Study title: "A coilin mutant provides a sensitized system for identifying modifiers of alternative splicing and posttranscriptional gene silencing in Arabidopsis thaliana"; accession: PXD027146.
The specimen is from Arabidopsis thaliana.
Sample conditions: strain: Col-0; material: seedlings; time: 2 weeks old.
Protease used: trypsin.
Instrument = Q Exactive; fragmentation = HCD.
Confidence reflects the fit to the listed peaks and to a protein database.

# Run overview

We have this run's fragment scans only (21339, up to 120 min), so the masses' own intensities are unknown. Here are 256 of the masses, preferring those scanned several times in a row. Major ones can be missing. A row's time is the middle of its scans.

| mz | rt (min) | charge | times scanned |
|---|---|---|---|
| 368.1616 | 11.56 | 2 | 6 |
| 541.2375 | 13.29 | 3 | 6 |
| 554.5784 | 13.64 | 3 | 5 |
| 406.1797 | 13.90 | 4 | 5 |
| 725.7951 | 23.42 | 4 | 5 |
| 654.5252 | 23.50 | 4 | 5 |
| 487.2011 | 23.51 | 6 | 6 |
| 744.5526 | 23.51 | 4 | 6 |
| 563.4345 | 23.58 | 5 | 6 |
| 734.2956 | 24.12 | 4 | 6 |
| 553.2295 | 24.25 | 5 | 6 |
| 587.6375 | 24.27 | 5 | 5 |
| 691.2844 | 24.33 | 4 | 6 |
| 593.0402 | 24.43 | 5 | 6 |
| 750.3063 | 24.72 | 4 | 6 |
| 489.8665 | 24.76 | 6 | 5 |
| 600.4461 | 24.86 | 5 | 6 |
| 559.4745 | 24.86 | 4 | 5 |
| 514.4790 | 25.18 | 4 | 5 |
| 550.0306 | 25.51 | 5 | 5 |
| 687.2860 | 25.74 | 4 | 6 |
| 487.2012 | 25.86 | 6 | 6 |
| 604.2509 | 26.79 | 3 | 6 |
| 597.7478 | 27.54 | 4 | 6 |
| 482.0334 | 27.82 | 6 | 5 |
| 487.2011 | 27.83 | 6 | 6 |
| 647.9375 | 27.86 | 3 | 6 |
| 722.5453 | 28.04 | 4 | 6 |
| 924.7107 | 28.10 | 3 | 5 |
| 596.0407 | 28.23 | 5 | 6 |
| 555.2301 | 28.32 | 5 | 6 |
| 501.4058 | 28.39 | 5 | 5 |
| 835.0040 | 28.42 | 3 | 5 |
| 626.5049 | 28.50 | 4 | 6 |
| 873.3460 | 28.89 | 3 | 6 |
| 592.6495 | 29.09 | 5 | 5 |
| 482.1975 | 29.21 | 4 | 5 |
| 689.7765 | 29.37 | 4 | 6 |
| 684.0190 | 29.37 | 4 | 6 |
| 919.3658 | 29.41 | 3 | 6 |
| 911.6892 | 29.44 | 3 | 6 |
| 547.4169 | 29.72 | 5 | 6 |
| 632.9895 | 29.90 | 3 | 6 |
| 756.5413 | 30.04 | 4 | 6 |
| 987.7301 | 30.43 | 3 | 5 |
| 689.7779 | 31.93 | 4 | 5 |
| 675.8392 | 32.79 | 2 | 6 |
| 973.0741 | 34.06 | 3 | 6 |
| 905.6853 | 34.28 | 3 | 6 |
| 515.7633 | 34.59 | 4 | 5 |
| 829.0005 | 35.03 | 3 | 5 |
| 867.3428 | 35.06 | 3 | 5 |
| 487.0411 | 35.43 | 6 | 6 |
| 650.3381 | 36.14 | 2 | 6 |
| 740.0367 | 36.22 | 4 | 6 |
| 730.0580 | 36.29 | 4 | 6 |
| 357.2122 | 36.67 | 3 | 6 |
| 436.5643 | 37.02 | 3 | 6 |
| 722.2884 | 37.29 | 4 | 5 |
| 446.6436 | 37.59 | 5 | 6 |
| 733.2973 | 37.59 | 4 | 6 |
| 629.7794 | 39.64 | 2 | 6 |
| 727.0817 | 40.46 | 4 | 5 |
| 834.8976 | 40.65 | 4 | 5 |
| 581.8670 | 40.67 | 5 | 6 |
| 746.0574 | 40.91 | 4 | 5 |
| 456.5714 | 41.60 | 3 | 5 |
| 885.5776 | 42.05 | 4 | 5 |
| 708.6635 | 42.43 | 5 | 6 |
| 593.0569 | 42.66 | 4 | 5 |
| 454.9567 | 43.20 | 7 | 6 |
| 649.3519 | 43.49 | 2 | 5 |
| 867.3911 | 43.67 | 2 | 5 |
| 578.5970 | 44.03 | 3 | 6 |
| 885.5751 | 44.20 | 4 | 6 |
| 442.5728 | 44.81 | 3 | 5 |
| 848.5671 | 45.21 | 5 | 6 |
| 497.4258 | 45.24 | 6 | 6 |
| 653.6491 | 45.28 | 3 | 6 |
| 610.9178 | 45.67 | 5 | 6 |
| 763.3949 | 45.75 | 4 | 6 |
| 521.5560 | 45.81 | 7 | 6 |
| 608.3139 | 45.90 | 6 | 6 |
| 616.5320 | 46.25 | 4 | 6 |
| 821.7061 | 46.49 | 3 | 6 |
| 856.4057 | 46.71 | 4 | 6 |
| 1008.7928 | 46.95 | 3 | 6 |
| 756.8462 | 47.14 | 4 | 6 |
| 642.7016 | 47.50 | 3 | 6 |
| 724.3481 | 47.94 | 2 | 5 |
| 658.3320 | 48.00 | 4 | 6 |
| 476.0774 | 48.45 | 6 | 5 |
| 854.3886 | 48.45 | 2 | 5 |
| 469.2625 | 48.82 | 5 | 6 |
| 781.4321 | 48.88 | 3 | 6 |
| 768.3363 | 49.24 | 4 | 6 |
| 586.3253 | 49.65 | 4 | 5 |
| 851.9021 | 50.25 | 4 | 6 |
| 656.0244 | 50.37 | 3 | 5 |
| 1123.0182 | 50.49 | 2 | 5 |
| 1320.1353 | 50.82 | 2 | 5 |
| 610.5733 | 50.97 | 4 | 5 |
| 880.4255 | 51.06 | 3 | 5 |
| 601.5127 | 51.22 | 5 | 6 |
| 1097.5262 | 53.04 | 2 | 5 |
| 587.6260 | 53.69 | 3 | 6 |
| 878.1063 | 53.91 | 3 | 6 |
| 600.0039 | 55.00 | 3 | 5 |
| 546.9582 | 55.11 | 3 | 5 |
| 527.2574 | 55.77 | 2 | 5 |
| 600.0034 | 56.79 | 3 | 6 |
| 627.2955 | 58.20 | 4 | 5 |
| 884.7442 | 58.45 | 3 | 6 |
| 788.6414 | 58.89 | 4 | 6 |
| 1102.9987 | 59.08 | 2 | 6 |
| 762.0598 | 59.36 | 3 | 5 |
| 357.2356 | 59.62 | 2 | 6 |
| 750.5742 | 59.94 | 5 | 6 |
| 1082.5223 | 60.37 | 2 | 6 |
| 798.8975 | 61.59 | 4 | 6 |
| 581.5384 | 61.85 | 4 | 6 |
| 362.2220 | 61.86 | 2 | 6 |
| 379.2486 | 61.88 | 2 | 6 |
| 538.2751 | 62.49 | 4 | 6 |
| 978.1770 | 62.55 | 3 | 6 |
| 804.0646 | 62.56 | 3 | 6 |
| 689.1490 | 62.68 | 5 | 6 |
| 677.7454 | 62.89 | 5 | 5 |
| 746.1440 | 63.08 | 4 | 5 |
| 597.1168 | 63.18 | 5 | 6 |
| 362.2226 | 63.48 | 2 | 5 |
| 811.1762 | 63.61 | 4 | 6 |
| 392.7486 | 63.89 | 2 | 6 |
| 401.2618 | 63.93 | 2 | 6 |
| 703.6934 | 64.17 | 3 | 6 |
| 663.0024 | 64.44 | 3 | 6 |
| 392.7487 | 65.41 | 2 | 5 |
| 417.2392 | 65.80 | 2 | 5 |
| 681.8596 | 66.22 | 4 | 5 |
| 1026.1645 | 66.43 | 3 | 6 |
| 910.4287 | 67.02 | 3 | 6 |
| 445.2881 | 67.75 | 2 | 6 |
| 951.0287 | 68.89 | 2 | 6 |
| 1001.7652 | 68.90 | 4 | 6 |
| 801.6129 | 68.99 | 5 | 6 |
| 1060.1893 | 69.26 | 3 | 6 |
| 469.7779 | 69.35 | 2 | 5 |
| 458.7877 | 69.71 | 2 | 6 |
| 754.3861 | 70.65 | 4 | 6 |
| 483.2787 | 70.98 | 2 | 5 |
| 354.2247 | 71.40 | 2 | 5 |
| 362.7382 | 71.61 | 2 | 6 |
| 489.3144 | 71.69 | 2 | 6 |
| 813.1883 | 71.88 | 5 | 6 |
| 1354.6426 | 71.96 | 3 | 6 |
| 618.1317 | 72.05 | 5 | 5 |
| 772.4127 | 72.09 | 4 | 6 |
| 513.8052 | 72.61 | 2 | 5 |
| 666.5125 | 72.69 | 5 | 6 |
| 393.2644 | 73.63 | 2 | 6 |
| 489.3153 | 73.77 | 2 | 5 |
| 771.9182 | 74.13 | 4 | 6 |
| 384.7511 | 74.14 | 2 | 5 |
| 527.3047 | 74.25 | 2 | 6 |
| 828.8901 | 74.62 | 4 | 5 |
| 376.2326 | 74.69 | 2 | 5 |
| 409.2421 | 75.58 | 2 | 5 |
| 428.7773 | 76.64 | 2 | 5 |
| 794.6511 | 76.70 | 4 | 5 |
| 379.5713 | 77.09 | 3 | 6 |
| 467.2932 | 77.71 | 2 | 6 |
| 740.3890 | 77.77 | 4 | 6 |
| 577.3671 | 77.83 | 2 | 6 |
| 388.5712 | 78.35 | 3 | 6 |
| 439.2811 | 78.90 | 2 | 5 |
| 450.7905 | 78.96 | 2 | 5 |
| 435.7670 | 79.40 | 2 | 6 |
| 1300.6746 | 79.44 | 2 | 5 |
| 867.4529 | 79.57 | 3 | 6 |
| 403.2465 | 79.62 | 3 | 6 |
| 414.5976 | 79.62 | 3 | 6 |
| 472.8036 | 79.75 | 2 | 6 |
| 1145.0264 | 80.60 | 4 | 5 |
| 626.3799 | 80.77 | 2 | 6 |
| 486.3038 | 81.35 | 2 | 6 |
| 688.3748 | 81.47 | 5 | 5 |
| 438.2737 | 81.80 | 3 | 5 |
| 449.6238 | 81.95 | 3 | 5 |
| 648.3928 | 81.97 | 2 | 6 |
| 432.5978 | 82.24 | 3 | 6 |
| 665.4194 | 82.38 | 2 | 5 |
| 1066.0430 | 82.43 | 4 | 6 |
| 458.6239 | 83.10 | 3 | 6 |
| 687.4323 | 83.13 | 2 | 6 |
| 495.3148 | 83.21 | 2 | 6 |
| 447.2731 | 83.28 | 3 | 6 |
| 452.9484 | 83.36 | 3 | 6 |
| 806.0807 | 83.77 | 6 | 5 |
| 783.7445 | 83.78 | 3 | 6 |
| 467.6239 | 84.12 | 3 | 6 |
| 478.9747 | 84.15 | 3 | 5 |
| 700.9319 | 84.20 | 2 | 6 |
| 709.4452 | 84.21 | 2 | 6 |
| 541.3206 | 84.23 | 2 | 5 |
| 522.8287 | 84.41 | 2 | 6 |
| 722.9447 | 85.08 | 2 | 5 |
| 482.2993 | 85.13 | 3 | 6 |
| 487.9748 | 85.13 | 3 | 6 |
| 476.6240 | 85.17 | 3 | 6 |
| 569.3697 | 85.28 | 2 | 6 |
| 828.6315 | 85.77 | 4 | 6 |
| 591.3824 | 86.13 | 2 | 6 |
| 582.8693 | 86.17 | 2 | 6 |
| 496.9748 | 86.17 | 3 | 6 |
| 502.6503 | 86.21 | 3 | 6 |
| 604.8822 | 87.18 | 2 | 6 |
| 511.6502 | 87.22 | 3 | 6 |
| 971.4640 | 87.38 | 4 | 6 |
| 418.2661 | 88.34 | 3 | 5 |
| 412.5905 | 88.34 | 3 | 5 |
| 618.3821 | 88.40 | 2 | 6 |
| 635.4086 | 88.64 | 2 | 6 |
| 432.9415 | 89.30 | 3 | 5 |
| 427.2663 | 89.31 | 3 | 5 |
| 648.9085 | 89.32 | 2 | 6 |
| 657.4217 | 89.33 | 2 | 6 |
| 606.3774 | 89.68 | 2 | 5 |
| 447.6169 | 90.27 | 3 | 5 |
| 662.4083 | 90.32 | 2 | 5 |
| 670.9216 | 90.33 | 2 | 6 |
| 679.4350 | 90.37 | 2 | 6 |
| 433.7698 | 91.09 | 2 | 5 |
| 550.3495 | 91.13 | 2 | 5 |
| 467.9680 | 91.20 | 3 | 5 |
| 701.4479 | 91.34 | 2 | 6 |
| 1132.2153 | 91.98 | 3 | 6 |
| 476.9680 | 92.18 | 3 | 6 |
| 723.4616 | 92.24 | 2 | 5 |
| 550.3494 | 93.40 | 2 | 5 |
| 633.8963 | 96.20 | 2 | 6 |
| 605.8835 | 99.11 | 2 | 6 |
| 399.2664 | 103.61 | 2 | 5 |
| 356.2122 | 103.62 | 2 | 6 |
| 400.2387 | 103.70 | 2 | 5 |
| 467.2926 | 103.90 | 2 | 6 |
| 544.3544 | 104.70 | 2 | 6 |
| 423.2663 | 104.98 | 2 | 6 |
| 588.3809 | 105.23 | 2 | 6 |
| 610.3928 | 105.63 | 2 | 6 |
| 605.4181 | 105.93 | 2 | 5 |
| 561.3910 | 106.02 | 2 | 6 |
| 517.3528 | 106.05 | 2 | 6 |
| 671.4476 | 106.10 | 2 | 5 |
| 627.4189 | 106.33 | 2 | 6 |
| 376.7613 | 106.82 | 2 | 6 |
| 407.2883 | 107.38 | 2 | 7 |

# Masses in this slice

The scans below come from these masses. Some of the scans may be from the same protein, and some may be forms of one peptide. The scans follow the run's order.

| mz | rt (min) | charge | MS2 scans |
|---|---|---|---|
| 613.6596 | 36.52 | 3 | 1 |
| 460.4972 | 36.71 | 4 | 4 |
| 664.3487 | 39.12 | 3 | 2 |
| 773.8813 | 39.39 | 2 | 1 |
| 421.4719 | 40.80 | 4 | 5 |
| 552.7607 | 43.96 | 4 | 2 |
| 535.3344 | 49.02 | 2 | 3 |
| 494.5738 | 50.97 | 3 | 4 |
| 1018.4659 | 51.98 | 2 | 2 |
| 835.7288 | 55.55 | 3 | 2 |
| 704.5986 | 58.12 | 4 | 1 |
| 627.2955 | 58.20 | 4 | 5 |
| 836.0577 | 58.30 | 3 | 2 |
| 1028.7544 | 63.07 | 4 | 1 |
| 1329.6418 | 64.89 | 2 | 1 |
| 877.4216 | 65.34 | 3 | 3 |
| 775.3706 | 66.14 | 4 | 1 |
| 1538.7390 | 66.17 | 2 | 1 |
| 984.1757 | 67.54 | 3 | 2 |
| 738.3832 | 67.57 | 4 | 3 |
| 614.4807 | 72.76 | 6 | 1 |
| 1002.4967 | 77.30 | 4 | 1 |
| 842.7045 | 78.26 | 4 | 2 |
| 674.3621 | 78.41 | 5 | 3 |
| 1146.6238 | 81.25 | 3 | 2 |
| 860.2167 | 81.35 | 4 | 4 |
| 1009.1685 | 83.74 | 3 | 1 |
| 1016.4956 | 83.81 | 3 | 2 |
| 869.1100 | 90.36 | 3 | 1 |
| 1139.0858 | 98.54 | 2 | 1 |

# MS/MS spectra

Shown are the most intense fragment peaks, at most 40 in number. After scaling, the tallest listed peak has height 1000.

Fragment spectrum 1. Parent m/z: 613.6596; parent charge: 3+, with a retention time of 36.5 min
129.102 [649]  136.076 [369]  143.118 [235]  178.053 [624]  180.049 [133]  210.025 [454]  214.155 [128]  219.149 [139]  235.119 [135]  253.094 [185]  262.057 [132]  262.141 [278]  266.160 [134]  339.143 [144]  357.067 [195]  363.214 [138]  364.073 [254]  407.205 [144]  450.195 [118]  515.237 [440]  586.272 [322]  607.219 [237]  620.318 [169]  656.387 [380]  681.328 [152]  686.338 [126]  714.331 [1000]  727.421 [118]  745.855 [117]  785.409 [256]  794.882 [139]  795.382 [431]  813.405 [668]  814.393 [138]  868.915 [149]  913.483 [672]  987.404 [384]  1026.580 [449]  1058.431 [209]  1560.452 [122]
Best match: RGWDAQVLGEAPHKFK
Match probability: 90%
Peak labels:
* 129.102 = y(1)-H2O
* 235.119 = int PH
* 266.160 = int HK
* 363.214 = int PHK
* 407.205 = b(7)²⁺
* 515.237 = b(4)
* 586.272 = b(5)
* 656.387 = y(5)
* 686.338 = a(6)
* 714.331 = b(6)
* 727.421 = y(6)
* 785.409 = a(7)
* 795.382 = b(7)-H2O
* 813.405 = b(7)
* 913.483 = y(8)
* 1026.580 = y(9)

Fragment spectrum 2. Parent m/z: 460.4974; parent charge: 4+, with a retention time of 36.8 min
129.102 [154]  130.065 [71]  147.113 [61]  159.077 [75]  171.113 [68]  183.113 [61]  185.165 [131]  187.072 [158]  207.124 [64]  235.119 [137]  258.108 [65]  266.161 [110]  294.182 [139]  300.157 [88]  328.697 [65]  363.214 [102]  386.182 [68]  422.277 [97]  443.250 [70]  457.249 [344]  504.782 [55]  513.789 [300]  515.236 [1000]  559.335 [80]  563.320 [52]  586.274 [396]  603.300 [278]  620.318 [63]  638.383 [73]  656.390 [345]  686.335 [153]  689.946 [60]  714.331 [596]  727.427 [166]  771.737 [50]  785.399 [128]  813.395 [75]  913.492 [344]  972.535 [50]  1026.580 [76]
The same neutral mass as scan 1, in a different charge state and at about the same time. The peaks in common include scan 1's b(4), b(5), b(6), b(7), y(5), y(6), y(8) and y(9).
Best match: RGWDAQVLGEAPHKFK
Match probability: 99%
Peak labels:
* 129.102 = y(1)-H2O
* 147.113 = y(1)
* 159.077 = int DA-CO
* 171.113 = int LG
* 187.072 = int DA
* 207.124 = int PH-CO
* 235.119 = int PH
* 258.108 = int GEA
* 266.161 = int HK
* 294.182 = y(2)
* 300.157 = int LGE
* 328.697 = y(5)²⁺
* 363.214 = int PHK
* 422.277 = y(3)
* 457.249 = y(8)²⁺
* 504.782 = y(9)-H2O²⁺
* 513.789 = y(9)²⁺
* 515.236 = b(4)
* 559.335 = y(4)
* 563.320 = y(10)²⁺
* 586.274 = b(5)
* 656.390 = y(5)
* 686.335 = a(6)
* 714.331 = b(6)
* 727.427 = y(6)
* 813.395 = b(7)
* 913.492 = y(8)
* 1026.580 = y(9)

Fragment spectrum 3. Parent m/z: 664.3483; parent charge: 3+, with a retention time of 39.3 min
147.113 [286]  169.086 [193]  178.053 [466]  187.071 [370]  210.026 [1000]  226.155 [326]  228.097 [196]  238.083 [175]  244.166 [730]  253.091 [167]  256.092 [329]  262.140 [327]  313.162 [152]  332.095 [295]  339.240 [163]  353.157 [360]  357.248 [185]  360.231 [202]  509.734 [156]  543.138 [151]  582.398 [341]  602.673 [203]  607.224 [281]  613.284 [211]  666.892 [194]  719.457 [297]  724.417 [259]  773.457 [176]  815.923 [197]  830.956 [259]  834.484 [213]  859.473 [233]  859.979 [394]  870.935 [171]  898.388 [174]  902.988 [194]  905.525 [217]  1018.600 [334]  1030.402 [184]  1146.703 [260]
Best match: (ac)-GSSGDVNWKLADHPKLPK
Match probability: 99%
Peak labels:
* 147.113 = y(1)
* 187.071 = b(2)
* 226.155 = y(2)-H2O
* 244.166 = y(2)
* 253.091 = int DH
* 256.092 = b(3)-H2O
* 339.240 = y(3)-H2O
* 357.248 = y(3)
* 360.231 = y(6)²⁺
* 582.398 = y(5)
* 666.892 = y(11)²⁺
* 719.457 = y(6)
* 773.457 = y(13)²⁺
* 830.956 = y(14)²⁺
* 834.484 = y(7)
* 859.473 = y(15)²⁺
* 859.979 = y(15)²⁺+i
* 902.988 = y(16)²⁺
* 905.525 = y(8)
* 1018.600 = y(9)
* 1146.703 = y(10)

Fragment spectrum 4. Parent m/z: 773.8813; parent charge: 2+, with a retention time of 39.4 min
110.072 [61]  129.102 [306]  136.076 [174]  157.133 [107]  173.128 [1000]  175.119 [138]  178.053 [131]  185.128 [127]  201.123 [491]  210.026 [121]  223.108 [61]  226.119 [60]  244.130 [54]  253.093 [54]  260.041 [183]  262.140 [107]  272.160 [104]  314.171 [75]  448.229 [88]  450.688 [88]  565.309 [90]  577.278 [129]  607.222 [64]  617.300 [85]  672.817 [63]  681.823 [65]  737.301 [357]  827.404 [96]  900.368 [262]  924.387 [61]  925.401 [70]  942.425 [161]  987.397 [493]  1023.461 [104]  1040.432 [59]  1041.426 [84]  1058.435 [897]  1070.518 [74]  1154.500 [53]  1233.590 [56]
Best match: ALEYKDFDKFDR
Match probability: 99%
Peak labels:
* 136.076 = immonium Y
* 157.133 = a(2)
* 175.119 = y(1)
* 185.128 = b(2)
* 314.171 = b(3)
* 565.309 = y(4)
* 617.300 = y(9)²⁺
* 672.817 = y(10)-H2O²⁺
* 681.823 = y(10)²⁺
* 827.404 = y(6)
* 925.401 = y(7)-NH3
* 942.425 = y(7)
* 1070.518 = y(8)
* 1233.590 = y(9)

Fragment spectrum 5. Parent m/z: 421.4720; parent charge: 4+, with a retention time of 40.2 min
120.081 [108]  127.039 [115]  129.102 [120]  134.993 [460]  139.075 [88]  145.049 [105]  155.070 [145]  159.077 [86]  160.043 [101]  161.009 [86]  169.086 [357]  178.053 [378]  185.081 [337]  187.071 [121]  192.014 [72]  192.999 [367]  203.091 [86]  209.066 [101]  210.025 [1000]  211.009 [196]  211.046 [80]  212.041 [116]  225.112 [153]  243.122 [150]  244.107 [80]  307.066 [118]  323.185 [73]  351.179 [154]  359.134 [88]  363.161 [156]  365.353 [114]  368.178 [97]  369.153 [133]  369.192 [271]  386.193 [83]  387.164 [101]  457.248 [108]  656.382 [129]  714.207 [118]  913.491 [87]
Compared with scan 1, this peptide measures about 156.10 Da lighter. The peaks in common include that scan's y(5) and y(8). Moved by the same mass: that scan's b(4) to 359.134 (b(3) here).
Best match: GWDAQVLGEAPHKFK
Match probability: 90%
Peak labels:
* 120.081 = immonium F
* 129.102 = y(1)-H2O
* 244.107 = b(2)
* 359.134 = b(3)
* 457.248 = y(8)²⁺
* 656.382 = y(5)
* 913.491 = y(8)

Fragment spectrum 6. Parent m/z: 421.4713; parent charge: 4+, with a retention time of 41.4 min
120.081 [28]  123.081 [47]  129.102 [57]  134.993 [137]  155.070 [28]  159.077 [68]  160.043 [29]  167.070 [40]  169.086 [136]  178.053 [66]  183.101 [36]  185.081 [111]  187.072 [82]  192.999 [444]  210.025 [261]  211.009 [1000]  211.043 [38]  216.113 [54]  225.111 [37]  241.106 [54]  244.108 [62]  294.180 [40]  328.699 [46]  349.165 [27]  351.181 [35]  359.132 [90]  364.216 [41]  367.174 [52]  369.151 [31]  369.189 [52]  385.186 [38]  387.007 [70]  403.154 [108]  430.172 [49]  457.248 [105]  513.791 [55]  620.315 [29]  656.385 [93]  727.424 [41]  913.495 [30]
The same precursor as scan 5. Recurring here: scan 5's b(2), b(3), y(5), y(8) and y(8)²⁺.
Best match: GWDAQVLGEAPHKFK
Match probability: 99%
Peak labels:
* 120.081 = immonium F
* 129.102 = y(1)-H2O
* 216.113 = a(2)
* 244.108 = b(2)
* 294.180 = y(2)
* 328.699 = y(5)²⁺
* 359.132 = b(3)
* 364.216 = y(6)²⁺
* 430.172 = b(4)
* 457.248 = y(8)²⁺
* 513.791 = y(9)²⁺
* 656.385 = y(5)
* 727.424 = y(6)
* 913.495 = y(8)

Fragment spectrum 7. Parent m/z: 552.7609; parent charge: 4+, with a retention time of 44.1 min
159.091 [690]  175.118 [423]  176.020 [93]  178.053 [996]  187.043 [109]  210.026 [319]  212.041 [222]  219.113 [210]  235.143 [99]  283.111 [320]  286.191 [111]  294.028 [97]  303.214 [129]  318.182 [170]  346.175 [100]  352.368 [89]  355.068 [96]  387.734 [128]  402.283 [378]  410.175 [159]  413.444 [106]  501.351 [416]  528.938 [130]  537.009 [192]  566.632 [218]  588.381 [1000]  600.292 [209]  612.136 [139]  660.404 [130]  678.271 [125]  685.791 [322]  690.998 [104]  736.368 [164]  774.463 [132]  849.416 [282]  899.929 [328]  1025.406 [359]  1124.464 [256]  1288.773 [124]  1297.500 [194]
Best match: M(ox)YVTMDRYENDWSVVKR
Match probability: 99%
Peak labels:
* 159.091 = immonium W
* 175.118 = y(1)
* 283.111 = a(2)
* 286.191 = y(2)-NH3
* 303.214 = y(2)
* 346.175 = b(3)-CH4SO
* 387.734 = y(6)²⁺
* 402.283 = y(3)
* 410.175 = b(3)
* 501.351 = y(4)
* 588.381 = y(5)
* 600.292 = y(14)³⁺
* 774.463 = y(6)
* 849.416 = y(13)²⁺
* 899.929 = y(14)²⁺

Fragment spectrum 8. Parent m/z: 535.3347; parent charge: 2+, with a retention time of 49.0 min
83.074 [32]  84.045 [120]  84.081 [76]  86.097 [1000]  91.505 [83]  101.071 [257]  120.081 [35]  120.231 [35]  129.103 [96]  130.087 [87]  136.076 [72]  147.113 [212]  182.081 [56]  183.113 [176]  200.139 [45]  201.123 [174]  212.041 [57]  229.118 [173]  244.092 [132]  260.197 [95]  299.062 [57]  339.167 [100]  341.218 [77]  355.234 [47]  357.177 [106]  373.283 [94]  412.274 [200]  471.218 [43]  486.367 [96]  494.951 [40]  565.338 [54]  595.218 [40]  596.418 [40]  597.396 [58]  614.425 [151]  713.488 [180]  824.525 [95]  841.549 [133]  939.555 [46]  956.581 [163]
Best match: LDQVQLLLK
Match probability: 99%
Peak labels:
* 84.045 = immonium Q-NH3
* 84.081 = immonium K-NH3
* 86.097 = immonium L/I
* 101.071 = immonium Q
* 129.103 = y(1)-H2O
* 130.087 = y(1)-NH3
* 147.113 = y(1)
* 201.123 = a(2)
* 229.118 = b(2)
* 244.092 = int DQ
* 260.197 = y(2)
* 339.167 = b(3)-H2O
* 341.218 = int VQL
* 355.234 = int QLL
* 357.177 = b(3)
* 373.283 = y(3)
* 471.218 = int DQVQ
* 486.367 = y(4)
* 597.396 = y(5)-NH3
* 614.425 = y(5)
* 713.488 = y(6)
* 824.525 = y(7)-NH3
* 841.549 = y(7)
* 939.555 = y(8)-NH3
* 956.581 = y(8)

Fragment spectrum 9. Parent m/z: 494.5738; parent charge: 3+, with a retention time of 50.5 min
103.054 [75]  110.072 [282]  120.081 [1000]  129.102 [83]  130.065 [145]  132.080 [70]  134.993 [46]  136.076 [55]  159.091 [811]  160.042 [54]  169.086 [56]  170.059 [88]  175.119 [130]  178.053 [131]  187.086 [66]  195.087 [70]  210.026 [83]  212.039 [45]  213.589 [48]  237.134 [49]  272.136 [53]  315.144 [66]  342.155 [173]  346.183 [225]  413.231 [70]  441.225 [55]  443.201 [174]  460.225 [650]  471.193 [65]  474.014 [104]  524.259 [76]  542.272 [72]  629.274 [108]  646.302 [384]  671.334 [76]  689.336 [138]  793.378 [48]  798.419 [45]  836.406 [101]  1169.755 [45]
Best match: FGHVTFFWNGNR
Match probability: 99%
Peak labels:
* 110.072 = immonium H
* 120.081 = immonium F
* 159.091 = immonium W
* 175.119 = y(1)
* 187.086 = b(2)-H2O
* 195.087 = int GH
* 237.134 = int HV
* 272.136 = y(2)-NH3
* 315.144 = y(5)-NH3²⁺
* 342.155 = b(3)
* 346.183 = y(3)
* 413.231 = a(4)
* 441.225 = b(4)
* 443.201 = y(4)-NH3
* 460.225 = y(4)
* 524.259 = b(5)-H2O
* 542.272 = b(5)
* 629.274 = y(5)-NH3
* 646.302 = y(5)
* 671.334 = b(6)-H2O
* 689.336 = b(6)
* 793.378 = y(6)
* 836.406 = b(7)

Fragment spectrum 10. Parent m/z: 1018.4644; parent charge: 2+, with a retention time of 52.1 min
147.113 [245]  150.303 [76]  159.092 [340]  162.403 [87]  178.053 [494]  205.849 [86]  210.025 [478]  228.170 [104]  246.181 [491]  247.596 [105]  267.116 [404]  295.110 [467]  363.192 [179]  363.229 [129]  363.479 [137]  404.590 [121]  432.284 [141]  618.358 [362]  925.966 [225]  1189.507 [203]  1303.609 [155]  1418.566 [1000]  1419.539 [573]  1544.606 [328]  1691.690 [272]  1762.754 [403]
Best match: MYVTMDRYENDWSVVK
Match probability: 90%
Peak labels:
* 147.113 = y(1)
* 159.092 = immonium W
* 228.170 = y(2)-H2O
* 246.181 = y(2)
* 267.116 = a(2)
* 295.110 = b(2)
* 432.284 = y(4)
* 618.358 = y(5)
* 1189.507 = b(9)
* 1418.566 = b(11)
* 1691.690 = b(13)

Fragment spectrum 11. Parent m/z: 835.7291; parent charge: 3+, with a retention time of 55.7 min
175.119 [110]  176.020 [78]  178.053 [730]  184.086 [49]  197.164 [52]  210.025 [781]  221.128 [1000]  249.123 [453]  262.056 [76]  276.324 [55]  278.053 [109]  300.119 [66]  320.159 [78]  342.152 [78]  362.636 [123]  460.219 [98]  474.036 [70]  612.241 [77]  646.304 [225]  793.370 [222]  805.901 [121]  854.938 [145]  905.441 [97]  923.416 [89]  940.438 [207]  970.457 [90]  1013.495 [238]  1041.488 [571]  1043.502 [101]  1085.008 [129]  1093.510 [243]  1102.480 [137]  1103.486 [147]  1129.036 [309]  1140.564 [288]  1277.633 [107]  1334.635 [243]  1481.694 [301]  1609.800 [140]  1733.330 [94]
Against scan 9, the neutral mass is about 1023.47 Da heavier. Shared peaks include scan 9's y(1), y(4), y(5) and y(6).
Best match: TFAC(cam)SETVKFGHVTFFWNGNR
Match probability: 99%
Peak labels:
* 175.119 = y(1)
* 221.128 = a(2)
* 249.123 = b(2)
* 320.159 = b(3)
* 342.152 = int FGH
* 460.219 = y(4)
* 646.304 = y(5)
* 793.370 = y(6)
* 854.938 = y(14)²⁺
* 923.416 = y(7)-NH3
* 940.438 = y(7)
* 1013.495 = y(17)²⁺
* 1041.488 = y(8)
* 1085.008 = y(18)-NH3²⁺
* 1093.510 = y(18)²⁺
* 1129.036 = y(19)²⁺
* 1140.564 = y(9)
* 1277.633 = y(10)
* 1334.635 = y(11)
* 1481.694 = y(12)
* 1609.800 = y(13)

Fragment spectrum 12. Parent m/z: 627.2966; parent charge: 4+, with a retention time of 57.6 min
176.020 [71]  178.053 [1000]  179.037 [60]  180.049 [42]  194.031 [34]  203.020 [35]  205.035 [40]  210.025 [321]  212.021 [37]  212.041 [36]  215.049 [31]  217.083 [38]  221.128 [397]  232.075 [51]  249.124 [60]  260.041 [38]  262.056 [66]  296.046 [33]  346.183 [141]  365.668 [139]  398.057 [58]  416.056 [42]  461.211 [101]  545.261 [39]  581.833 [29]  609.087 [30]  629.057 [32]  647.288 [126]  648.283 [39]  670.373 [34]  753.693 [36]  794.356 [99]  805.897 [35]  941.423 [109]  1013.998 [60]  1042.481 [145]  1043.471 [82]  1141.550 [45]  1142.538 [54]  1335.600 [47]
Relative to scan 11, this peptide measures about 0.99 Da heavier. Recurring here: scan 11's b(2). Moved by the same mass: scan 11's y(4) to 461.211, y(5) to 647.288, y(6) to 794.356, y(7) to 941.423, y(8) to 1042.481.
Best match: TFAC(cam)SETVKFGHVTFFWN(deam)GNR
Match probability: 98%
Peak labels:
* 221.128 = a(2)
* 249.124 = b(2)
* 346.183 = y(3)
* 461.211 = y(4)
* 647.288 = y(5)
* 794.356 = y(6)
* 805.897 = y(13)²⁺
* 941.423 = y(7)
* 1013.998 = y(17)²⁺
* 1042.481 = y(8)
* 1141.550 = y(9)

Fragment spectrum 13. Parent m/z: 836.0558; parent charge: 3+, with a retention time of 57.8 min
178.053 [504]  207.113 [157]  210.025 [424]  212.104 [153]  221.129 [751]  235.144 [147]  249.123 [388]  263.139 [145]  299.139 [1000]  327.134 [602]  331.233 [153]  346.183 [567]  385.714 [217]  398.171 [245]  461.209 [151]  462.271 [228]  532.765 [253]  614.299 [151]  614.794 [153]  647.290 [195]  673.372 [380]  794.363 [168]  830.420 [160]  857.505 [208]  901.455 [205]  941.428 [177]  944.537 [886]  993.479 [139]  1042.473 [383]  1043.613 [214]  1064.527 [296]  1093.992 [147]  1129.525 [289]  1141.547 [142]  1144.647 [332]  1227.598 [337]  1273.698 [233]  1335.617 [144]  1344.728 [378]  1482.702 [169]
Same neutral mass as scan 12, at another charge and at about the same time. Shared peaks include scan 12's b(2), y(3), y(4), y(5), y(6), y(7), y(8) and y(9).
Best match: TFAC(cam)SETVKFGHVTFFWN(deam)GNR
Match probability: 99%
Peak labels:
* 221.129 = a(2)
* 249.123 = b(2)
* 346.183 = y(3)
* 461.209 = y(4)
* 614.794 = b(11)²⁺
* 647.290 = y(5)
* 794.363 = y(6)
* 941.428 = y(7)
* 1042.473 = y(8)
* 1129.525 = y(19)²⁺
* 1141.547 = y(9)
* 1335.617 = y(11)
* 1482.702 = y(12)

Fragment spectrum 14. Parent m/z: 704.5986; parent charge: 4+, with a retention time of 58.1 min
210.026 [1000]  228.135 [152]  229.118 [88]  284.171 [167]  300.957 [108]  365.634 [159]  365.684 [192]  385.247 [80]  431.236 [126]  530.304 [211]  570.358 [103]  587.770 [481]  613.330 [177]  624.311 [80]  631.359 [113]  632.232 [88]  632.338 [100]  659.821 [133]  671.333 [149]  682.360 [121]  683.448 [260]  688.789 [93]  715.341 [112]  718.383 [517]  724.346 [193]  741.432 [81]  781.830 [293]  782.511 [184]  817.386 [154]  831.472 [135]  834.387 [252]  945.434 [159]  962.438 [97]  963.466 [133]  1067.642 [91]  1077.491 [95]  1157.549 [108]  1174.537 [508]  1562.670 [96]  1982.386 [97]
Best match: GKTIGLIVLDGWGESDPDQYNC(cam)IHK
Match probability: 99%
Peak labels:
* 229.118 = int LD
* 284.171 = y(2)
* 385.247 = int TIGL
* 570.358 = b(6)
* 587.770 = y(9)²⁺
* 671.333 = y(5)
* 683.448 = b(7)
* 688.789 = y(11)²⁺
* 781.830 = y(13)²⁺
* 782.511 = b(8)
* 834.387 = y(6)
* 945.434 = y(7)-NH3
* 962.438 = y(7)
* 1067.642 = b(11)
* 1077.491 = y(8)
* 1174.537 = y(9)
* 1562.670 = y(13)
Probably co-isolated: VQTSSGEKPVRELVKDDAWLDGEFISTVQQR, charge 5, m/z 704.36; its peaks: b(2) 228.135, y(3) 431.236, y(4) 530.304, y(6) 718.383, y(7) 831.472

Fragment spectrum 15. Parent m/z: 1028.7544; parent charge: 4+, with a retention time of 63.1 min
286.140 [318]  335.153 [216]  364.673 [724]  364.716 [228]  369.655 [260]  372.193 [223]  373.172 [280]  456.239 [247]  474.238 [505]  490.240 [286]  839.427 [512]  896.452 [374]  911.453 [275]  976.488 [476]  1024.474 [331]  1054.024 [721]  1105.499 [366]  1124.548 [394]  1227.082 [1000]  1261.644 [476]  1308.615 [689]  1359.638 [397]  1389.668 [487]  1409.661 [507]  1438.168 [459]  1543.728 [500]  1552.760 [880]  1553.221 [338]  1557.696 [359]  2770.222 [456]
Best match: (ac)-SGKGEGPAIGIDLGTTYSC(cam)VGVWQHDRVEIIANDQGNR
Match probability: 90%
Peak labels:
* 286.140 = int GID
* 372.193 = b(4)
* 474.238 = y(4)
* 839.427 = b(9)
* 896.452 = b(10)
* 1024.474 = prec-NH3⁴⁺
* 1054.024 = y(18)²⁺
* 1124.548 = b(12)
* 1227.082 = y(21)²⁺
* 1308.615 = y(22)²⁺
* 1409.661 = y(24)²⁺
* 1438.168 = y(25)²⁺
* 1543.728 = y(27)-NH3²⁺

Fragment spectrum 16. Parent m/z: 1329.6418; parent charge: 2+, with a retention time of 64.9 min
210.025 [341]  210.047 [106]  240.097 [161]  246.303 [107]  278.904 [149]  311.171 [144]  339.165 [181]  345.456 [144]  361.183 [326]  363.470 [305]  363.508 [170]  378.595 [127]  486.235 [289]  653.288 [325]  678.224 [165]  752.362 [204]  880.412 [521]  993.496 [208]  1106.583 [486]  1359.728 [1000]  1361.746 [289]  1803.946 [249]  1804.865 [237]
Best match: EQVFSTYSDNQPGVLIQVYEGER
Match probability: 90%
Peak labels:
* 240.097 = b(2)-H2O
* 339.165 = b(3)-H2O
* 361.183 = y(3)
* 486.235 = b(4)-H2O
* 653.288 = y(5)
* 752.362 = y(6)
* 880.412 = y(7)
* 993.496 = y(8)
* 1106.583 = y(9)
* 1359.728 = y(12)

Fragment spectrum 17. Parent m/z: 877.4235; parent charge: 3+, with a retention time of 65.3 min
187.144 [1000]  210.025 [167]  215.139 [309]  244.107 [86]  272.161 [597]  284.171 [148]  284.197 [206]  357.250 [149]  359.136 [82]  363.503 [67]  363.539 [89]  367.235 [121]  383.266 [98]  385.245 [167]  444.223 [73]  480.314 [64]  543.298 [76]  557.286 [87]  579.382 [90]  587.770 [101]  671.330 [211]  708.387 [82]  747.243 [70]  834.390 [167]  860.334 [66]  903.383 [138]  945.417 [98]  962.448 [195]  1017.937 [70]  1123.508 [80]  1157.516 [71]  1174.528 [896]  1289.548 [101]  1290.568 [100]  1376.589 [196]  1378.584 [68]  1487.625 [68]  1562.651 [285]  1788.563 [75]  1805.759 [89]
Compared with scan 14, this peptide measures about 185.12 Da lighter. Shared peaks include scan 14's y(2), y(5), y(6), y(7), y(9), y(9)²⁺ and y(13). Moved by the same mass: scan 14's b(6) to 385.245 (b(4) here).
Best match: TIGLIVLDGWGESDPDQYNC(cam)IHK
Match probability: 99%
Peak labels:
* 187.144 = a(2)
* 215.139 = b(2)
* 244.107 = int GW
* 272.161 = b(3)
* 284.171 = y(2)
* 284.197 = int IGL
* 357.250 = a(4)
* 359.136 = int DGW
* 367.235 = b(4)-H2O
* 383.266 = int GLIV
* 385.245 = b(4)
* 480.314 = b(5)-H2O
* 557.286 = y(4)
* 579.382 = b(6)-H2O
* 587.770 = y(9)²⁺
* 671.330 = y(5)
* 834.390 = y(6)
* 903.383 = y(15)²⁺
* 945.417 = y(7)-NH3
* 962.448 = y(7)
* 1123.508 = y(19)²⁺
* 1157.516 = y(9)-NH3
* 1174.528 = y(9)
* 1289.548 = y(10)
* 1376.589 = y(11)
* 1487.625 = y(12)-H2O
* 1562.651 = y(13)
* 1805.759 = y(15)

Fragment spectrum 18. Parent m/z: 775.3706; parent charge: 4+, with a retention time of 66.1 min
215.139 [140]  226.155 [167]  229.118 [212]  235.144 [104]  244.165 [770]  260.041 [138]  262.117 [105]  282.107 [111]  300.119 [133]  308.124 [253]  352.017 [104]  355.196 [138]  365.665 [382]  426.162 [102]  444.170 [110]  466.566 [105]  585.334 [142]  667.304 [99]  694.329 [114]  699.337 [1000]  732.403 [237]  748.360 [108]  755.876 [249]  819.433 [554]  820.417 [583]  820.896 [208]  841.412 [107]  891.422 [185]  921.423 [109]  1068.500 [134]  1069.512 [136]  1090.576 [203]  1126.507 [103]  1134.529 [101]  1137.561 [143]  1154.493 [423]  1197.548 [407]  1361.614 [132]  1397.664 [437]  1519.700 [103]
Best match: SGYFNEKLEEYVEIPSDSGISFNVQPK and a sodium ion in place of a proton (+21.982 Da), position not fixed by the fragments
Match probability: 40%
Peak labels:
* 226.155 = y(2)-H2O
* 229.118 = int VE
* 244.165 = y(2)
* 262.117 = int FN
* 308.124 = b(3)
* 355.196 = y(3)-NH3
* 585.334 = y(5)
* 699.337 = y(13)²⁺
* 732.403 = y(6)
* 755.876 = y(14)²⁺
* 819.433 = y(7)
* 891.422 = b(15)-NH3²⁺
* 1068.500 = b(9)
* 1069.512 = b(9)+i
* 1197.548 = b(10)
* 1397.664 = y(13)

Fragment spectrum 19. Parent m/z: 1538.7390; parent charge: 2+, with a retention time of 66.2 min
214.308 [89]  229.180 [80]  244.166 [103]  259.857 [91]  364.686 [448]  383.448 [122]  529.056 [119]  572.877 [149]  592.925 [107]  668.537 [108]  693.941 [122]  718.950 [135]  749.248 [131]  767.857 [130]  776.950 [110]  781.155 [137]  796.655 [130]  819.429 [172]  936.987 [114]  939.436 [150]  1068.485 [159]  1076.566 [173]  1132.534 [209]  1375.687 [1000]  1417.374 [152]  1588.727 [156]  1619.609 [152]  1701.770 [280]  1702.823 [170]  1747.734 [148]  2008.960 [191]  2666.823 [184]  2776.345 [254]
Best match: SGYFNEKLEEYVEIPSDSGISFNVQPK
Match probability: 60%
Peak labels:
* 244.166 = y(2)
* 819.429 = y(7)
* 939.436 = b(8)
* 1068.485 = b(9)
* 1076.566 = y(10)
* 1375.687 = y(13)
* 1588.727 = b(13)
* 1701.770 = b(14)
* 2008.960 = y(18)

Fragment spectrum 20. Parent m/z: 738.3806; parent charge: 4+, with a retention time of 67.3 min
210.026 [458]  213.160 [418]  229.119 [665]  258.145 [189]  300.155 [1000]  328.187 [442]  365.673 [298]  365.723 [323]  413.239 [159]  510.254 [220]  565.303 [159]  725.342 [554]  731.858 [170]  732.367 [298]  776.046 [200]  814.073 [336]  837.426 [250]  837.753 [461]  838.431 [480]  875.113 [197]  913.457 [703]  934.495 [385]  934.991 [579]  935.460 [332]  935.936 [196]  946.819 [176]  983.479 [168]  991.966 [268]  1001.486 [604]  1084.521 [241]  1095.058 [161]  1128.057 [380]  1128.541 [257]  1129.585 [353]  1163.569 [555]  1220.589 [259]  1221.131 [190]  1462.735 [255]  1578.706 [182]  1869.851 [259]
Best match: LVDLALASGKIYEDEGFKYISQSFEK
Match probability: 99%
Peak labels:
* 213.160 = b(2)
* 229.119 = int DL
* 258.145 = y(2)-H2O
* 300.155 = int DLA
* 328.187 = b(3)
* 413.239 = int DLAL
* 510.254 = y(4)
* 565.303 = y(9)²⁺
* 725.342 = y(6)
* 731.858 = y(12)²⁺
* 776.046 = y(20)³⁺
* 837.426 = y(22)³⁺
* 837.753 = y(22)³⁺+i
* 838.431 = y(7)
* 875.113 = y(23)³⁺
* 913.457 = y(24)³⁺
* 935.460 = b(25)³⁺
* 983.479 = y(8)-H2O
* 991.966 = y(16)²⁺
* 1001.486 = y(8)
* 1084.521 = y(18)²⁺
* 1128.057 = y(19)²⁺
* 1129.585 = y(9)
* 1163.569 = y(20)²⁺
* 1221.131 = b(22)²⁺
* 1462.735 = y(12)
* 1869.851 = y(15)

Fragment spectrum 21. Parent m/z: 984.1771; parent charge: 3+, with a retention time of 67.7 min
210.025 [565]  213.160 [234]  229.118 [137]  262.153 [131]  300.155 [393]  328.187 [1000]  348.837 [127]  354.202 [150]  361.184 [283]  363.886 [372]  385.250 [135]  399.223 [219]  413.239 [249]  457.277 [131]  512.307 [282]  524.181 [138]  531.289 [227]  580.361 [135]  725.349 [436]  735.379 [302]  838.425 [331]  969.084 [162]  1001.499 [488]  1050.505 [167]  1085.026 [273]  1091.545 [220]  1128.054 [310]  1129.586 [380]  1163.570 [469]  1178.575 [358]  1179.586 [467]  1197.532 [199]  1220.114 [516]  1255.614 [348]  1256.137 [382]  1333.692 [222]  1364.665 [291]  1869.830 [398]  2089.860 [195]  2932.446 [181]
Same neutral mass as scan 20, in a different charge state and at about the same time. Recurring here: that scan's b(3), y(6), y(7), y(8), y(9), y(15), y(19)²⁺ and y(20)²⁺.
Best match: LVDLALASGKIYEDEGFKYISQSFEK
Match probability: 90%
Peak labels:
* 213.160 = b(2)
* 229.118 = int DL
* 300.155 = int DLA
* 328.187 = b(3)
* 399.223 = int VDLA
* 413.239 = int DLAL
* 512.307 = b(5)
* 725.349 = y(6)
* 838.425 = y(7)
* 1001.499 = y(8)
* 1128.054 = y(19)²⁺
* 1129.586 = y(9)
* 1163.570 = y(20)²⁺
* 1220.114 = y(21)²⁺
* 1255.614 = y(22)²⁺
* 1256.137 = b(23)-NH3²⁺
* 1333.692 = y(11)
* 1869.830 = y(15)

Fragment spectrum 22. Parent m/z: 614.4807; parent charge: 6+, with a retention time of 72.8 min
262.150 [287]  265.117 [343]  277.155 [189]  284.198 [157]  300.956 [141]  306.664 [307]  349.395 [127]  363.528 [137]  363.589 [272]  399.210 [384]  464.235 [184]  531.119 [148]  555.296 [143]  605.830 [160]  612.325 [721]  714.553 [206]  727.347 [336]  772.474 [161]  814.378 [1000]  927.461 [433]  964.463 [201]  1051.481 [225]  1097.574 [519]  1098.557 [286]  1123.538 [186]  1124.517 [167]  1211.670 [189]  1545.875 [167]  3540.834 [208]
Best match: IYEDEGFKYISQSFEKGTVHLIGLLSDGGVHSR
Match probability: 90%
Peak labels:
* 262.150 = y(2)
* 277.155 = b(2)
* 284.198 = int LIG
* 306.664 = y(6)²⁺
* 399.210 = y(3)
* 464.235 = y(9)²⁺
* 555.296 = y(5)
* 605.830 = y(12)²⁺
* 612.325 = y(6)
* 727.347 = y(7)
* 814.378 = y(8)
* 927.461 = y(9)
* 1097.574 = y(11)

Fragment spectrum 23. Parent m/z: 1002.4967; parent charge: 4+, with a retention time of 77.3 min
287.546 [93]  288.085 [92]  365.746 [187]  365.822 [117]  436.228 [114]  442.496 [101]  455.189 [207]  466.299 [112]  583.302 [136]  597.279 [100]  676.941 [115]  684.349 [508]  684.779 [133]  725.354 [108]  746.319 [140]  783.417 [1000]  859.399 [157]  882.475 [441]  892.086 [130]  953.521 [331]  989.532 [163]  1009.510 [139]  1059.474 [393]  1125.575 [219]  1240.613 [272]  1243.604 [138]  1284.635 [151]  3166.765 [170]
Best match: AEPGANDQYLPSFVIVDDNGKAVGPIVDGDAVVTFNFR
Match probability: 60%
Peak labels:
* 288.085 = int DGD
* 436.228 = y(3)
* 455.189 = int PGAND
* 583.302 = y(4)
* 684.349 = y(5)
* 783.417 = y(6)
* 882.475 = y(7)
* 953.521 = y(8)
* 1059.474 = b(10)
* 1125.575 = y(10)
* 1240.613 = y(11)

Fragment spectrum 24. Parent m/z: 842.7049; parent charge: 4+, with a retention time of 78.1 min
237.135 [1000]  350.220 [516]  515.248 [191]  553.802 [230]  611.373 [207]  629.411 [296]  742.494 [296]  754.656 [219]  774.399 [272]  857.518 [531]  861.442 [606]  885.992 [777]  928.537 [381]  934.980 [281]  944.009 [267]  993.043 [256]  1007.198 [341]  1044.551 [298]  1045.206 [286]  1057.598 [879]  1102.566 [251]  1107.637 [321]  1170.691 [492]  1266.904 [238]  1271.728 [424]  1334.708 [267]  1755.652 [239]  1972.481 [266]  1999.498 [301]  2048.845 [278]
Best match: VHILTDGRDVLDGSSVGFVETLEADLAALRAK
Match probability: 90%
Peak labels:
* 237.135 = b(2)
* 350.220 = b(3)
* 553.802 = b(10)²⁺
* 629.411 = y(6)
* 742.494 = y(7)
* 774.399 = b(15)-H2O²⁺
* 857.518 = y(8)
* 861.442 = b(17)²⁺
* 934.980 = b(18)²⁺
* 1044.551 = y(30)³⁺
* 1057.598 = y(10)
* 1170.691 = y(11)
* 1271.728 = y(12)
* 1334.708 = b(12)

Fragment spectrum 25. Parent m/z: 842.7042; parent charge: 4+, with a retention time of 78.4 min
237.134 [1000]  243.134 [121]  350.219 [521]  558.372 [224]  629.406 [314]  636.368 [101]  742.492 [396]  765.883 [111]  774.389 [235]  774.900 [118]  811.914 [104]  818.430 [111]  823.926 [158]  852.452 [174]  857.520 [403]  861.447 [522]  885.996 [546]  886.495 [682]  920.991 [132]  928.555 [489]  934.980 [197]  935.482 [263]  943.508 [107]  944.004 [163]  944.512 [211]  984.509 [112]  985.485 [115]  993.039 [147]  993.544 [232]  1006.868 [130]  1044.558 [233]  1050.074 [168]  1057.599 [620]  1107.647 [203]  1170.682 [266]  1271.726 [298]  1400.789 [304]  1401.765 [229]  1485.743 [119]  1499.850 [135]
Same precursor as scan 24 and at about the same time. Recurring here: scan 24's b(18)²⁺, y(6), y(7), y(8), y(10), y(11), y(12) and y(30)³⁺.
Best match: VHILTDGRDVLDGSSVGFVETLEADLAALRAK
Match probability: 90%
Peak labels:
* 237.134 = b(2)
* 243.134 = int LE
* 350.219 = b(3)
* 558.372 = y(5)
* 629.406 = y(6)
* 636.368 = y(12)²⁺
* 742.492 = y(7)
* 774.389 = b(15)-H2O²⁺
* 823.926 = b(16)-H2O²⁺
* 857.520 = y(8)
* 861.447 = b(17)²⁺
* 928.555 = y(9)
* 934.980 = b(18)²⁺
* 935.482 = y(27)³⁺
* 984.509 = b(19)²⁺
* 1006.868 = y(29)³⁺
* 1044.558 = y(30)³⁺
* 1057.599 = y(10)
* 1170.682 = y(11)
* 1271.726 = y(12)
* 1499.850 = y(14)

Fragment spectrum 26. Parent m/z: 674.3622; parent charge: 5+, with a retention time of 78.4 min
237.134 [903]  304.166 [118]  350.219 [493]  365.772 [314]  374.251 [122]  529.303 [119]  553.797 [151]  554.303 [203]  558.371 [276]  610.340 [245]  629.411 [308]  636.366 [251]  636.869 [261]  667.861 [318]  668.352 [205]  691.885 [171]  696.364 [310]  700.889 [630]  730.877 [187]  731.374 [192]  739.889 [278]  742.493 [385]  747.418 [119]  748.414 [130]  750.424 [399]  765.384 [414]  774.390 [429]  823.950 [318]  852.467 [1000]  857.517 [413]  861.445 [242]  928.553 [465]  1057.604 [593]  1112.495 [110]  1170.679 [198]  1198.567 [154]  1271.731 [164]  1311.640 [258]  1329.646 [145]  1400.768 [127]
The same neutral mass as scan 25, in a different charge state and at about the same time. Shared peaks include that scan's y(6), y(7), y(8), y(9), y(10), y(11), y(12) and y(12)²⁺.
Best match: VHILTDGRDVLDGSSVGFVETLEADLAALRAK
Match probability: 99%
Peak labels:
* 237.134 = b(2)
* 304.166 = int VGF
* 350.219 = b(3)
* 374.251 = y(3)
* 529.303 = y(10)²⁺
* 553.797 = b(10)²⁺
* 554.303 = b(10)²⁺+i
* 558.371 = y(5)
* 610.340 = b(11)²⁺
* 629.411 = y(6)
* 636.366 = y(12)²⁺
* 636.869 = y(12)²⁺+i
* 667.861 = b(12)²⁺
* 691.885 = y(13)-H2O²⁺
* 696.364 = b(13)²⁺
* 700.889 = y(13)²⁺
* 730.877 = b(14)-H2O²⁺
* 731.374 = b(14)-NH3²⁺
* 739.889 = b(14)²⁺
* 742.493 = y(7)
* 750.424 = y(14)²⁺
* 774.390 = b(15)-H2O²⁺
* 823.950 = y(15)²⁺
* 852.467 = y(16)²⁺
* 857.517 = y(8)
* 861.445 = b(17)²⁺
* 928.553 = y(9)
* 1057.604 = y(10)
* 1170.679 = y(11)
* 1271.731 = y(12)
* 1400.768 = y(13)

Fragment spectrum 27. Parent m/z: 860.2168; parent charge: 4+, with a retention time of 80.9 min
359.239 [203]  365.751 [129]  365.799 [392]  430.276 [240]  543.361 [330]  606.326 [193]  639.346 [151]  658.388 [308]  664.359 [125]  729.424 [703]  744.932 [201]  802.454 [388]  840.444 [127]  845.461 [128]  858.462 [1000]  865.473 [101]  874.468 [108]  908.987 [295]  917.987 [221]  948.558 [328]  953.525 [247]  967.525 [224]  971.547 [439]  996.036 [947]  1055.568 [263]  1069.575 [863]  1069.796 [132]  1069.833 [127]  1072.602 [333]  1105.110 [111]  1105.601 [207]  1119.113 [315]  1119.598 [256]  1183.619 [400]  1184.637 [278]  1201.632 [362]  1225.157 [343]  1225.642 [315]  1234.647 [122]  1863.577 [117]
Best match: IRVHILTDGRDVLDGSSVGFVETLEADLAALR
Match probability: 99%
Peak labels:
* 359.239 = y(3)
* 430.276 = y(4)
* 543.361 = y(5)
* 658.388 = y(6)
* 664.359 = b(19)³⁺
* 729.424 = y(7)
* 744.932 = b(13)²⁺
* 802.454 = b(14)²⁺
* 840.444 = y(8)-H2O
* 858.462 = y(8)
* 865.473 = b(16)-H2O²⁺
* 874.468 = b(16)²⁺
* 908.987 = b(17)-H2O²⁺
* 917.987 = b(17)²⁺
* 948.558 = b(8)
* 953.525 = y(9)-H2O
* 967.525 = b(18)²⁺
* 971.547 = y(9)
* 996.036 = b(19)²⁺
* 1055.568 = y(10)-NH3
* 1069.575 = b(20)²⁺
* 1072.602 = y(10)
* 1119.113 = b(21)²⁺
* 1183.619 = b(22)²⁺
* 1201.632 = y(11)
* 1225.157 = b(23)-H2O²⁺
* 1225.642 = b(23)-NH3²⁺

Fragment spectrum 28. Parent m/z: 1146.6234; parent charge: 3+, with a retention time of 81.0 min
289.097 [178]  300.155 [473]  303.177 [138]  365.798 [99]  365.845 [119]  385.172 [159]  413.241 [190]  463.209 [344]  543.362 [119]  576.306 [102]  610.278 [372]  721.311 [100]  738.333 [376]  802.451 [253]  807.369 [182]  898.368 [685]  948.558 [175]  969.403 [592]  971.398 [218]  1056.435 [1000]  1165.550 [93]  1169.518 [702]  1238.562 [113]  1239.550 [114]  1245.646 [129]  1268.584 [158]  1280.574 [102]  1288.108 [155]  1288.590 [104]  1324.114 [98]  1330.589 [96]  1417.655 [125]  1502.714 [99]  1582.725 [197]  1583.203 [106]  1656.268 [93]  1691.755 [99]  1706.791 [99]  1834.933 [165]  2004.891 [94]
Same neutral mass as scan 27, at another charge and at about the same time. Shared peaks include that scan's b(8), b(14)²⁺ and y(5).
Best match: IRVHILTDGRDVLDGSSVGFVETLEADLAALR
Match probability: 60%
Peak labels:
* 543.362 = y(5)
* 802.451 = b(14)²⁺
* 948.558 = b(8)
* 1245.646 = y(24)²⁺
Probably co-isolated: GIELYC(cam)APTADGSKEWQSSMLHIAIEGGC(cam)FVLSAC(cam)QFC(cam)QR, charge 4, m/z 1145.03; its peaks: b(3) 300.155, y(2) 303.177, b(4) 413.241, y(3) 463.209, b(5) 576.306, y(4) 610.278, y(5) 738.333, b(7) 807.369, y(6) 898.368, y(7) 969.403, y(8) 1056.435, y(9) 1169.518, y(10) 1268.584

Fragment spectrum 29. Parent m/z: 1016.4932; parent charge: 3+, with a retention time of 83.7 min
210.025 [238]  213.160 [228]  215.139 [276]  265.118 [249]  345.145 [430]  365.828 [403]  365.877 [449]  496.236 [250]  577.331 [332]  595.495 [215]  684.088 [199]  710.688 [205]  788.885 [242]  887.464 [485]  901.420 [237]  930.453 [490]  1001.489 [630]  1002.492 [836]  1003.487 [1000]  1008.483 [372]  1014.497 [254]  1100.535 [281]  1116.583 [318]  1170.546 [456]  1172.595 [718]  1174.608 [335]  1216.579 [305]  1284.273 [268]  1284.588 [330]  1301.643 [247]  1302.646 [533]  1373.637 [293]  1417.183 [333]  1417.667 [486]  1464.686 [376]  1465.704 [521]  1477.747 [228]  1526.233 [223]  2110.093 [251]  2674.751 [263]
Best match: TLSSTAQTTIEIDSLYEGIDFYSTITR with a sodium ion in place of a proton (+21.982 Da) (unlocalised)
Match probability: 40%
Peak labels:
* 215.139 = b(2)
* 577.331 = y(5)
* 887.464 = y(7)
* 901.420 = y(15)²⁺
* 1002.492 = y(8)
* 1003.487 = y(8)+i
* 1172.595 = y(10)
* 1284.588 = y(11)-NH3
* 1301.643 = y(11)
* 1373.637 = y(24)²⁺
* 1417.183 = y(25)²⁺
* 1464.686 = y(12)

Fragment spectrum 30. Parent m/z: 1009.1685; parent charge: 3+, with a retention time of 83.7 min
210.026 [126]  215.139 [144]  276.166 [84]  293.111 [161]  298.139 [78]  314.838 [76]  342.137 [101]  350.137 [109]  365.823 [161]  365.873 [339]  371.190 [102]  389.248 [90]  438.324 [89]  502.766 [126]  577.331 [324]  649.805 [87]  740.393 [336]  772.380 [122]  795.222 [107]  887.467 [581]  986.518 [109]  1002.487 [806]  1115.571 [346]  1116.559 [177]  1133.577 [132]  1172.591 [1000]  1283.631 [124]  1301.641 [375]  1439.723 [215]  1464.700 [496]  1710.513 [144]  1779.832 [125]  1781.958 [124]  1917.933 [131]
Best match: TLSSTAQTTIEIDSLYEGIDFYSTITR
Match probability: 99%
Peak labels:
* 215.139 = b(2)
* 276.166 = y(2)
* 293.111 = int YE
* 350.137 = int YEG
* 371.190 = b(4)-H2O
* 389.248 = y(3)
* 577.331 = y(5)
* 740.393 = y(6)
* 772.380 = b(8)-H2O
* 887.467 = y(7)
* 986.518 = b(10)-H2O
* 1002.487 = y(8)
* 1115.571 = y(9)
* 1133.577 = b(11)
* 1172.591 = y(10)
* 1283.631 = y(11)-H2O
* 1301.641 = y(11)
* 1464.700 = y(12)
* 1779.832 = y(15)

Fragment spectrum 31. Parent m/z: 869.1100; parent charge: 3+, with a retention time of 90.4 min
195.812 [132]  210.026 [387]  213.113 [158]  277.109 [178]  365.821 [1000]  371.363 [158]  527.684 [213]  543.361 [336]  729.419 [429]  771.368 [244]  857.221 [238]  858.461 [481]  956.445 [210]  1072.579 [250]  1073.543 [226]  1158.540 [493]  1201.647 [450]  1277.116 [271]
Compared with scan 27, this peptide measures about 832.53 Da lighter. Shared peaks include scan 27's y(5), y(7), y(8), y(10) and y(11).
Best match: DGRDVLDGSSVGFVETLEADLAALR
Match probability: 90%
Peak labels:
* 543.361 = y(5)
* 729.419 = y(7)
* 771.368 = b(7)
* 858.461 = y(8)
* 1072.579 = y(10)
* 1158.540 = b(12)
* 1201.647 = y(11)

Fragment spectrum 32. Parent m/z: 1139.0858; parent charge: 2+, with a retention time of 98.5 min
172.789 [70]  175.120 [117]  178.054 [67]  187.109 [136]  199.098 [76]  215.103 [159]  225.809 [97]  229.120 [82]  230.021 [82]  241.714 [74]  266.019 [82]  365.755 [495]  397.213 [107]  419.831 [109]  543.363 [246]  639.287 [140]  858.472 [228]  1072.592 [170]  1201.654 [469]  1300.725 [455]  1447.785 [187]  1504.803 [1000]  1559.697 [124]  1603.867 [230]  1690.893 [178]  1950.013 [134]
Relative to scan 31, this peptide measures about 328.15 Da lighter. Recurring here: that scan's y(5), y(8), y(10) and y(11).
Best match: DVLDGSSVGFVETLEADLAALR
Match probability: 99%
Peak labels:
* 175.120 = y(1)
* 187.109 = a(2)
* 215.103 = b(2)
* 229.120 = int LD
* 543.363 = y(5)
* 858.472 = y(8)
* 1072.592 = y(10)
* 1201.654 = y(11)
* 1300.725 = y(12)
* 1447.785 = y(13)
* 1504.803 = y(14)
* 1603.867 = y(15)
* 1690.893 = y(16)
* 1950.013 = y(19)

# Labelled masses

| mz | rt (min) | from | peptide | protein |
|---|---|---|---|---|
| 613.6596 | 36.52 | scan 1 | RGWDAQVLGEAPHKFK | PGM2 (or a close relative) |
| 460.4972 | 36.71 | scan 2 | RGWDAQVLGEAPHKFK | PGM2 (or a close relative) |
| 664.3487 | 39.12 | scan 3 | (ac)-GSSGDVNWKLADHPKLPK | PGM2 |
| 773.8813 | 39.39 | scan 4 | ALEYKDFDKFDR | PGM2 |
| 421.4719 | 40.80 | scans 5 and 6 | GWDAQVLGEAPHKFK | PGM2 (or a close relative) |
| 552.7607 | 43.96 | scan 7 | M(ox)YVTMDRYENDWSVVKR | PGM2 |
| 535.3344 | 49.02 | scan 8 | LDQVQLLLK | PGM2 |
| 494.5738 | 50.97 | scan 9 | FGHVTFFWNGNR | PGM2 (or a close relative) |
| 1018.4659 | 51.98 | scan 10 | MYVTMDRYENDWSVVK | PGM2 |
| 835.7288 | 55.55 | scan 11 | TFAC(cam)SETVKFGHVTFFWNGNR | PGM2 (or a close relative) |
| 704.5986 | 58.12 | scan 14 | GKTIGLIVLDGWGESDPDQYNC(cam)IHK | PGM2 |
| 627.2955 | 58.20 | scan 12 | TFAC(cam)SETVKFGHVTFFWN(deam)GNR | PGM2 (or a close relative) |
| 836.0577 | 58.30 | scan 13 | TFAC(cam)SETVKFGHVTFFWN(deam)GNR | PGM2 (or a close relative) |
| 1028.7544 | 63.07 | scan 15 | (ac)-SGKGEGPAIGIDLGTTYSC(cam)VGVWQHDRVEIIANDQGNR | HSP70-1 |
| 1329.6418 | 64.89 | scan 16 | EQVFSTYSDNQPGVLIQVYEGER | HSP70-1 (or a close relative) |
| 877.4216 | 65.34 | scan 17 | TIGLIVLDGWGESDPDQYNC(cam)IHK | PGM2 |
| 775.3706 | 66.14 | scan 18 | SGYFNEKLEEYVEIPSDSGISFNVQPK and a sodium ion in place of a proton (+21.982 Da), position not fixed by the fragments (only a guess) | PGM2 (or a close relative), if the peptide is right |
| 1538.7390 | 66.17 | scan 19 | SGYFNEKLEEYVEIPSDSGISFNVQPK (uncertain) | PGM2 (or a close relative), if the peptide is right |
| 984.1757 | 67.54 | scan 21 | LVDLALASGKIYEDEGFKYISQSFEK | PGM2 |
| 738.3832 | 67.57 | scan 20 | LVDLALASGKIYEDEGFKYISQSFEK | PGM2 |
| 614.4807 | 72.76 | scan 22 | IYEDEGFKYISQSFEKGTVHLIGLLSDGGVHSR | PGM2 |
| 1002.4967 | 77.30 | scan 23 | AEPGANDQYLPSFVIVDDNGKAVGPIVDGDAVVTFNFR (uncertain) | PGM2, if the peptide is right |
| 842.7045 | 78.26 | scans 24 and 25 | VHILTDGRDVLDGSSVGFVETLEADLAALRAK | PGM2 |
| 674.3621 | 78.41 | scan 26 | VHILTDGRDVLDGSSVGFVETLEADLAALRAK | PGM2 |
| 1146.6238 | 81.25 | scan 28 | IRVHILTDGRDVLDGSSVGFVETLEADLAALR (uncertain) | PGM2, if the peptide is right |
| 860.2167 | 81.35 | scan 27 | IRVHILTDGRDVLDGSSVGFVETLEADLAALR | PGM2 |
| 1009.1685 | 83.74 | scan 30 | TLSSTAQTTIEIDSLYEGIDFYSTITR | HSP70-1 |
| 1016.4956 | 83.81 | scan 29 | TLSSTAQTTIEIDSLYEGIDFYSTITR, carrying a sodium ion in place of a proton (+21.982 Da) at an undetermined site (only a guess) | HSP70-1, if the peptide is right |
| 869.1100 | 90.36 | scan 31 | DGRDVLDGSSVGFVETLEADLAALR | PGM2 |
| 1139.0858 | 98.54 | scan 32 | DVLDGSSVGFVETLEADLAALR | PGM2 |

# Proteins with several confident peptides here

- Scans 1, 2, 3, 4, 5, 6, 7, 8, 9, 10, 11, 12, 13, 14, 17, 20, 21, 22, 24, 25, 26, 27, 31 and 32: 17 peptides of Probable 2,3-bisphosphoglycerate-independent phosphoglycerate mutase 2 (PGM2, Q9M9K1). These scans cover residues 2-44, 101-152, 162-195, 208-239, 297-308 and 354-374 of its 560 residues. 4 of the peptides could also come from a close relative. Scans 18, 19, 23 and 28 may belong here too.
- Scans 15, 16 and 30: 3 peptides of Heat shock 70 kDa protein 1 (HSP70-1, P22953). These scans cover residues 2-39, 279-305 and 431-453 of its 651 residues. 1 of the peptides could also come from a close relative. Scan 29 may belong here too.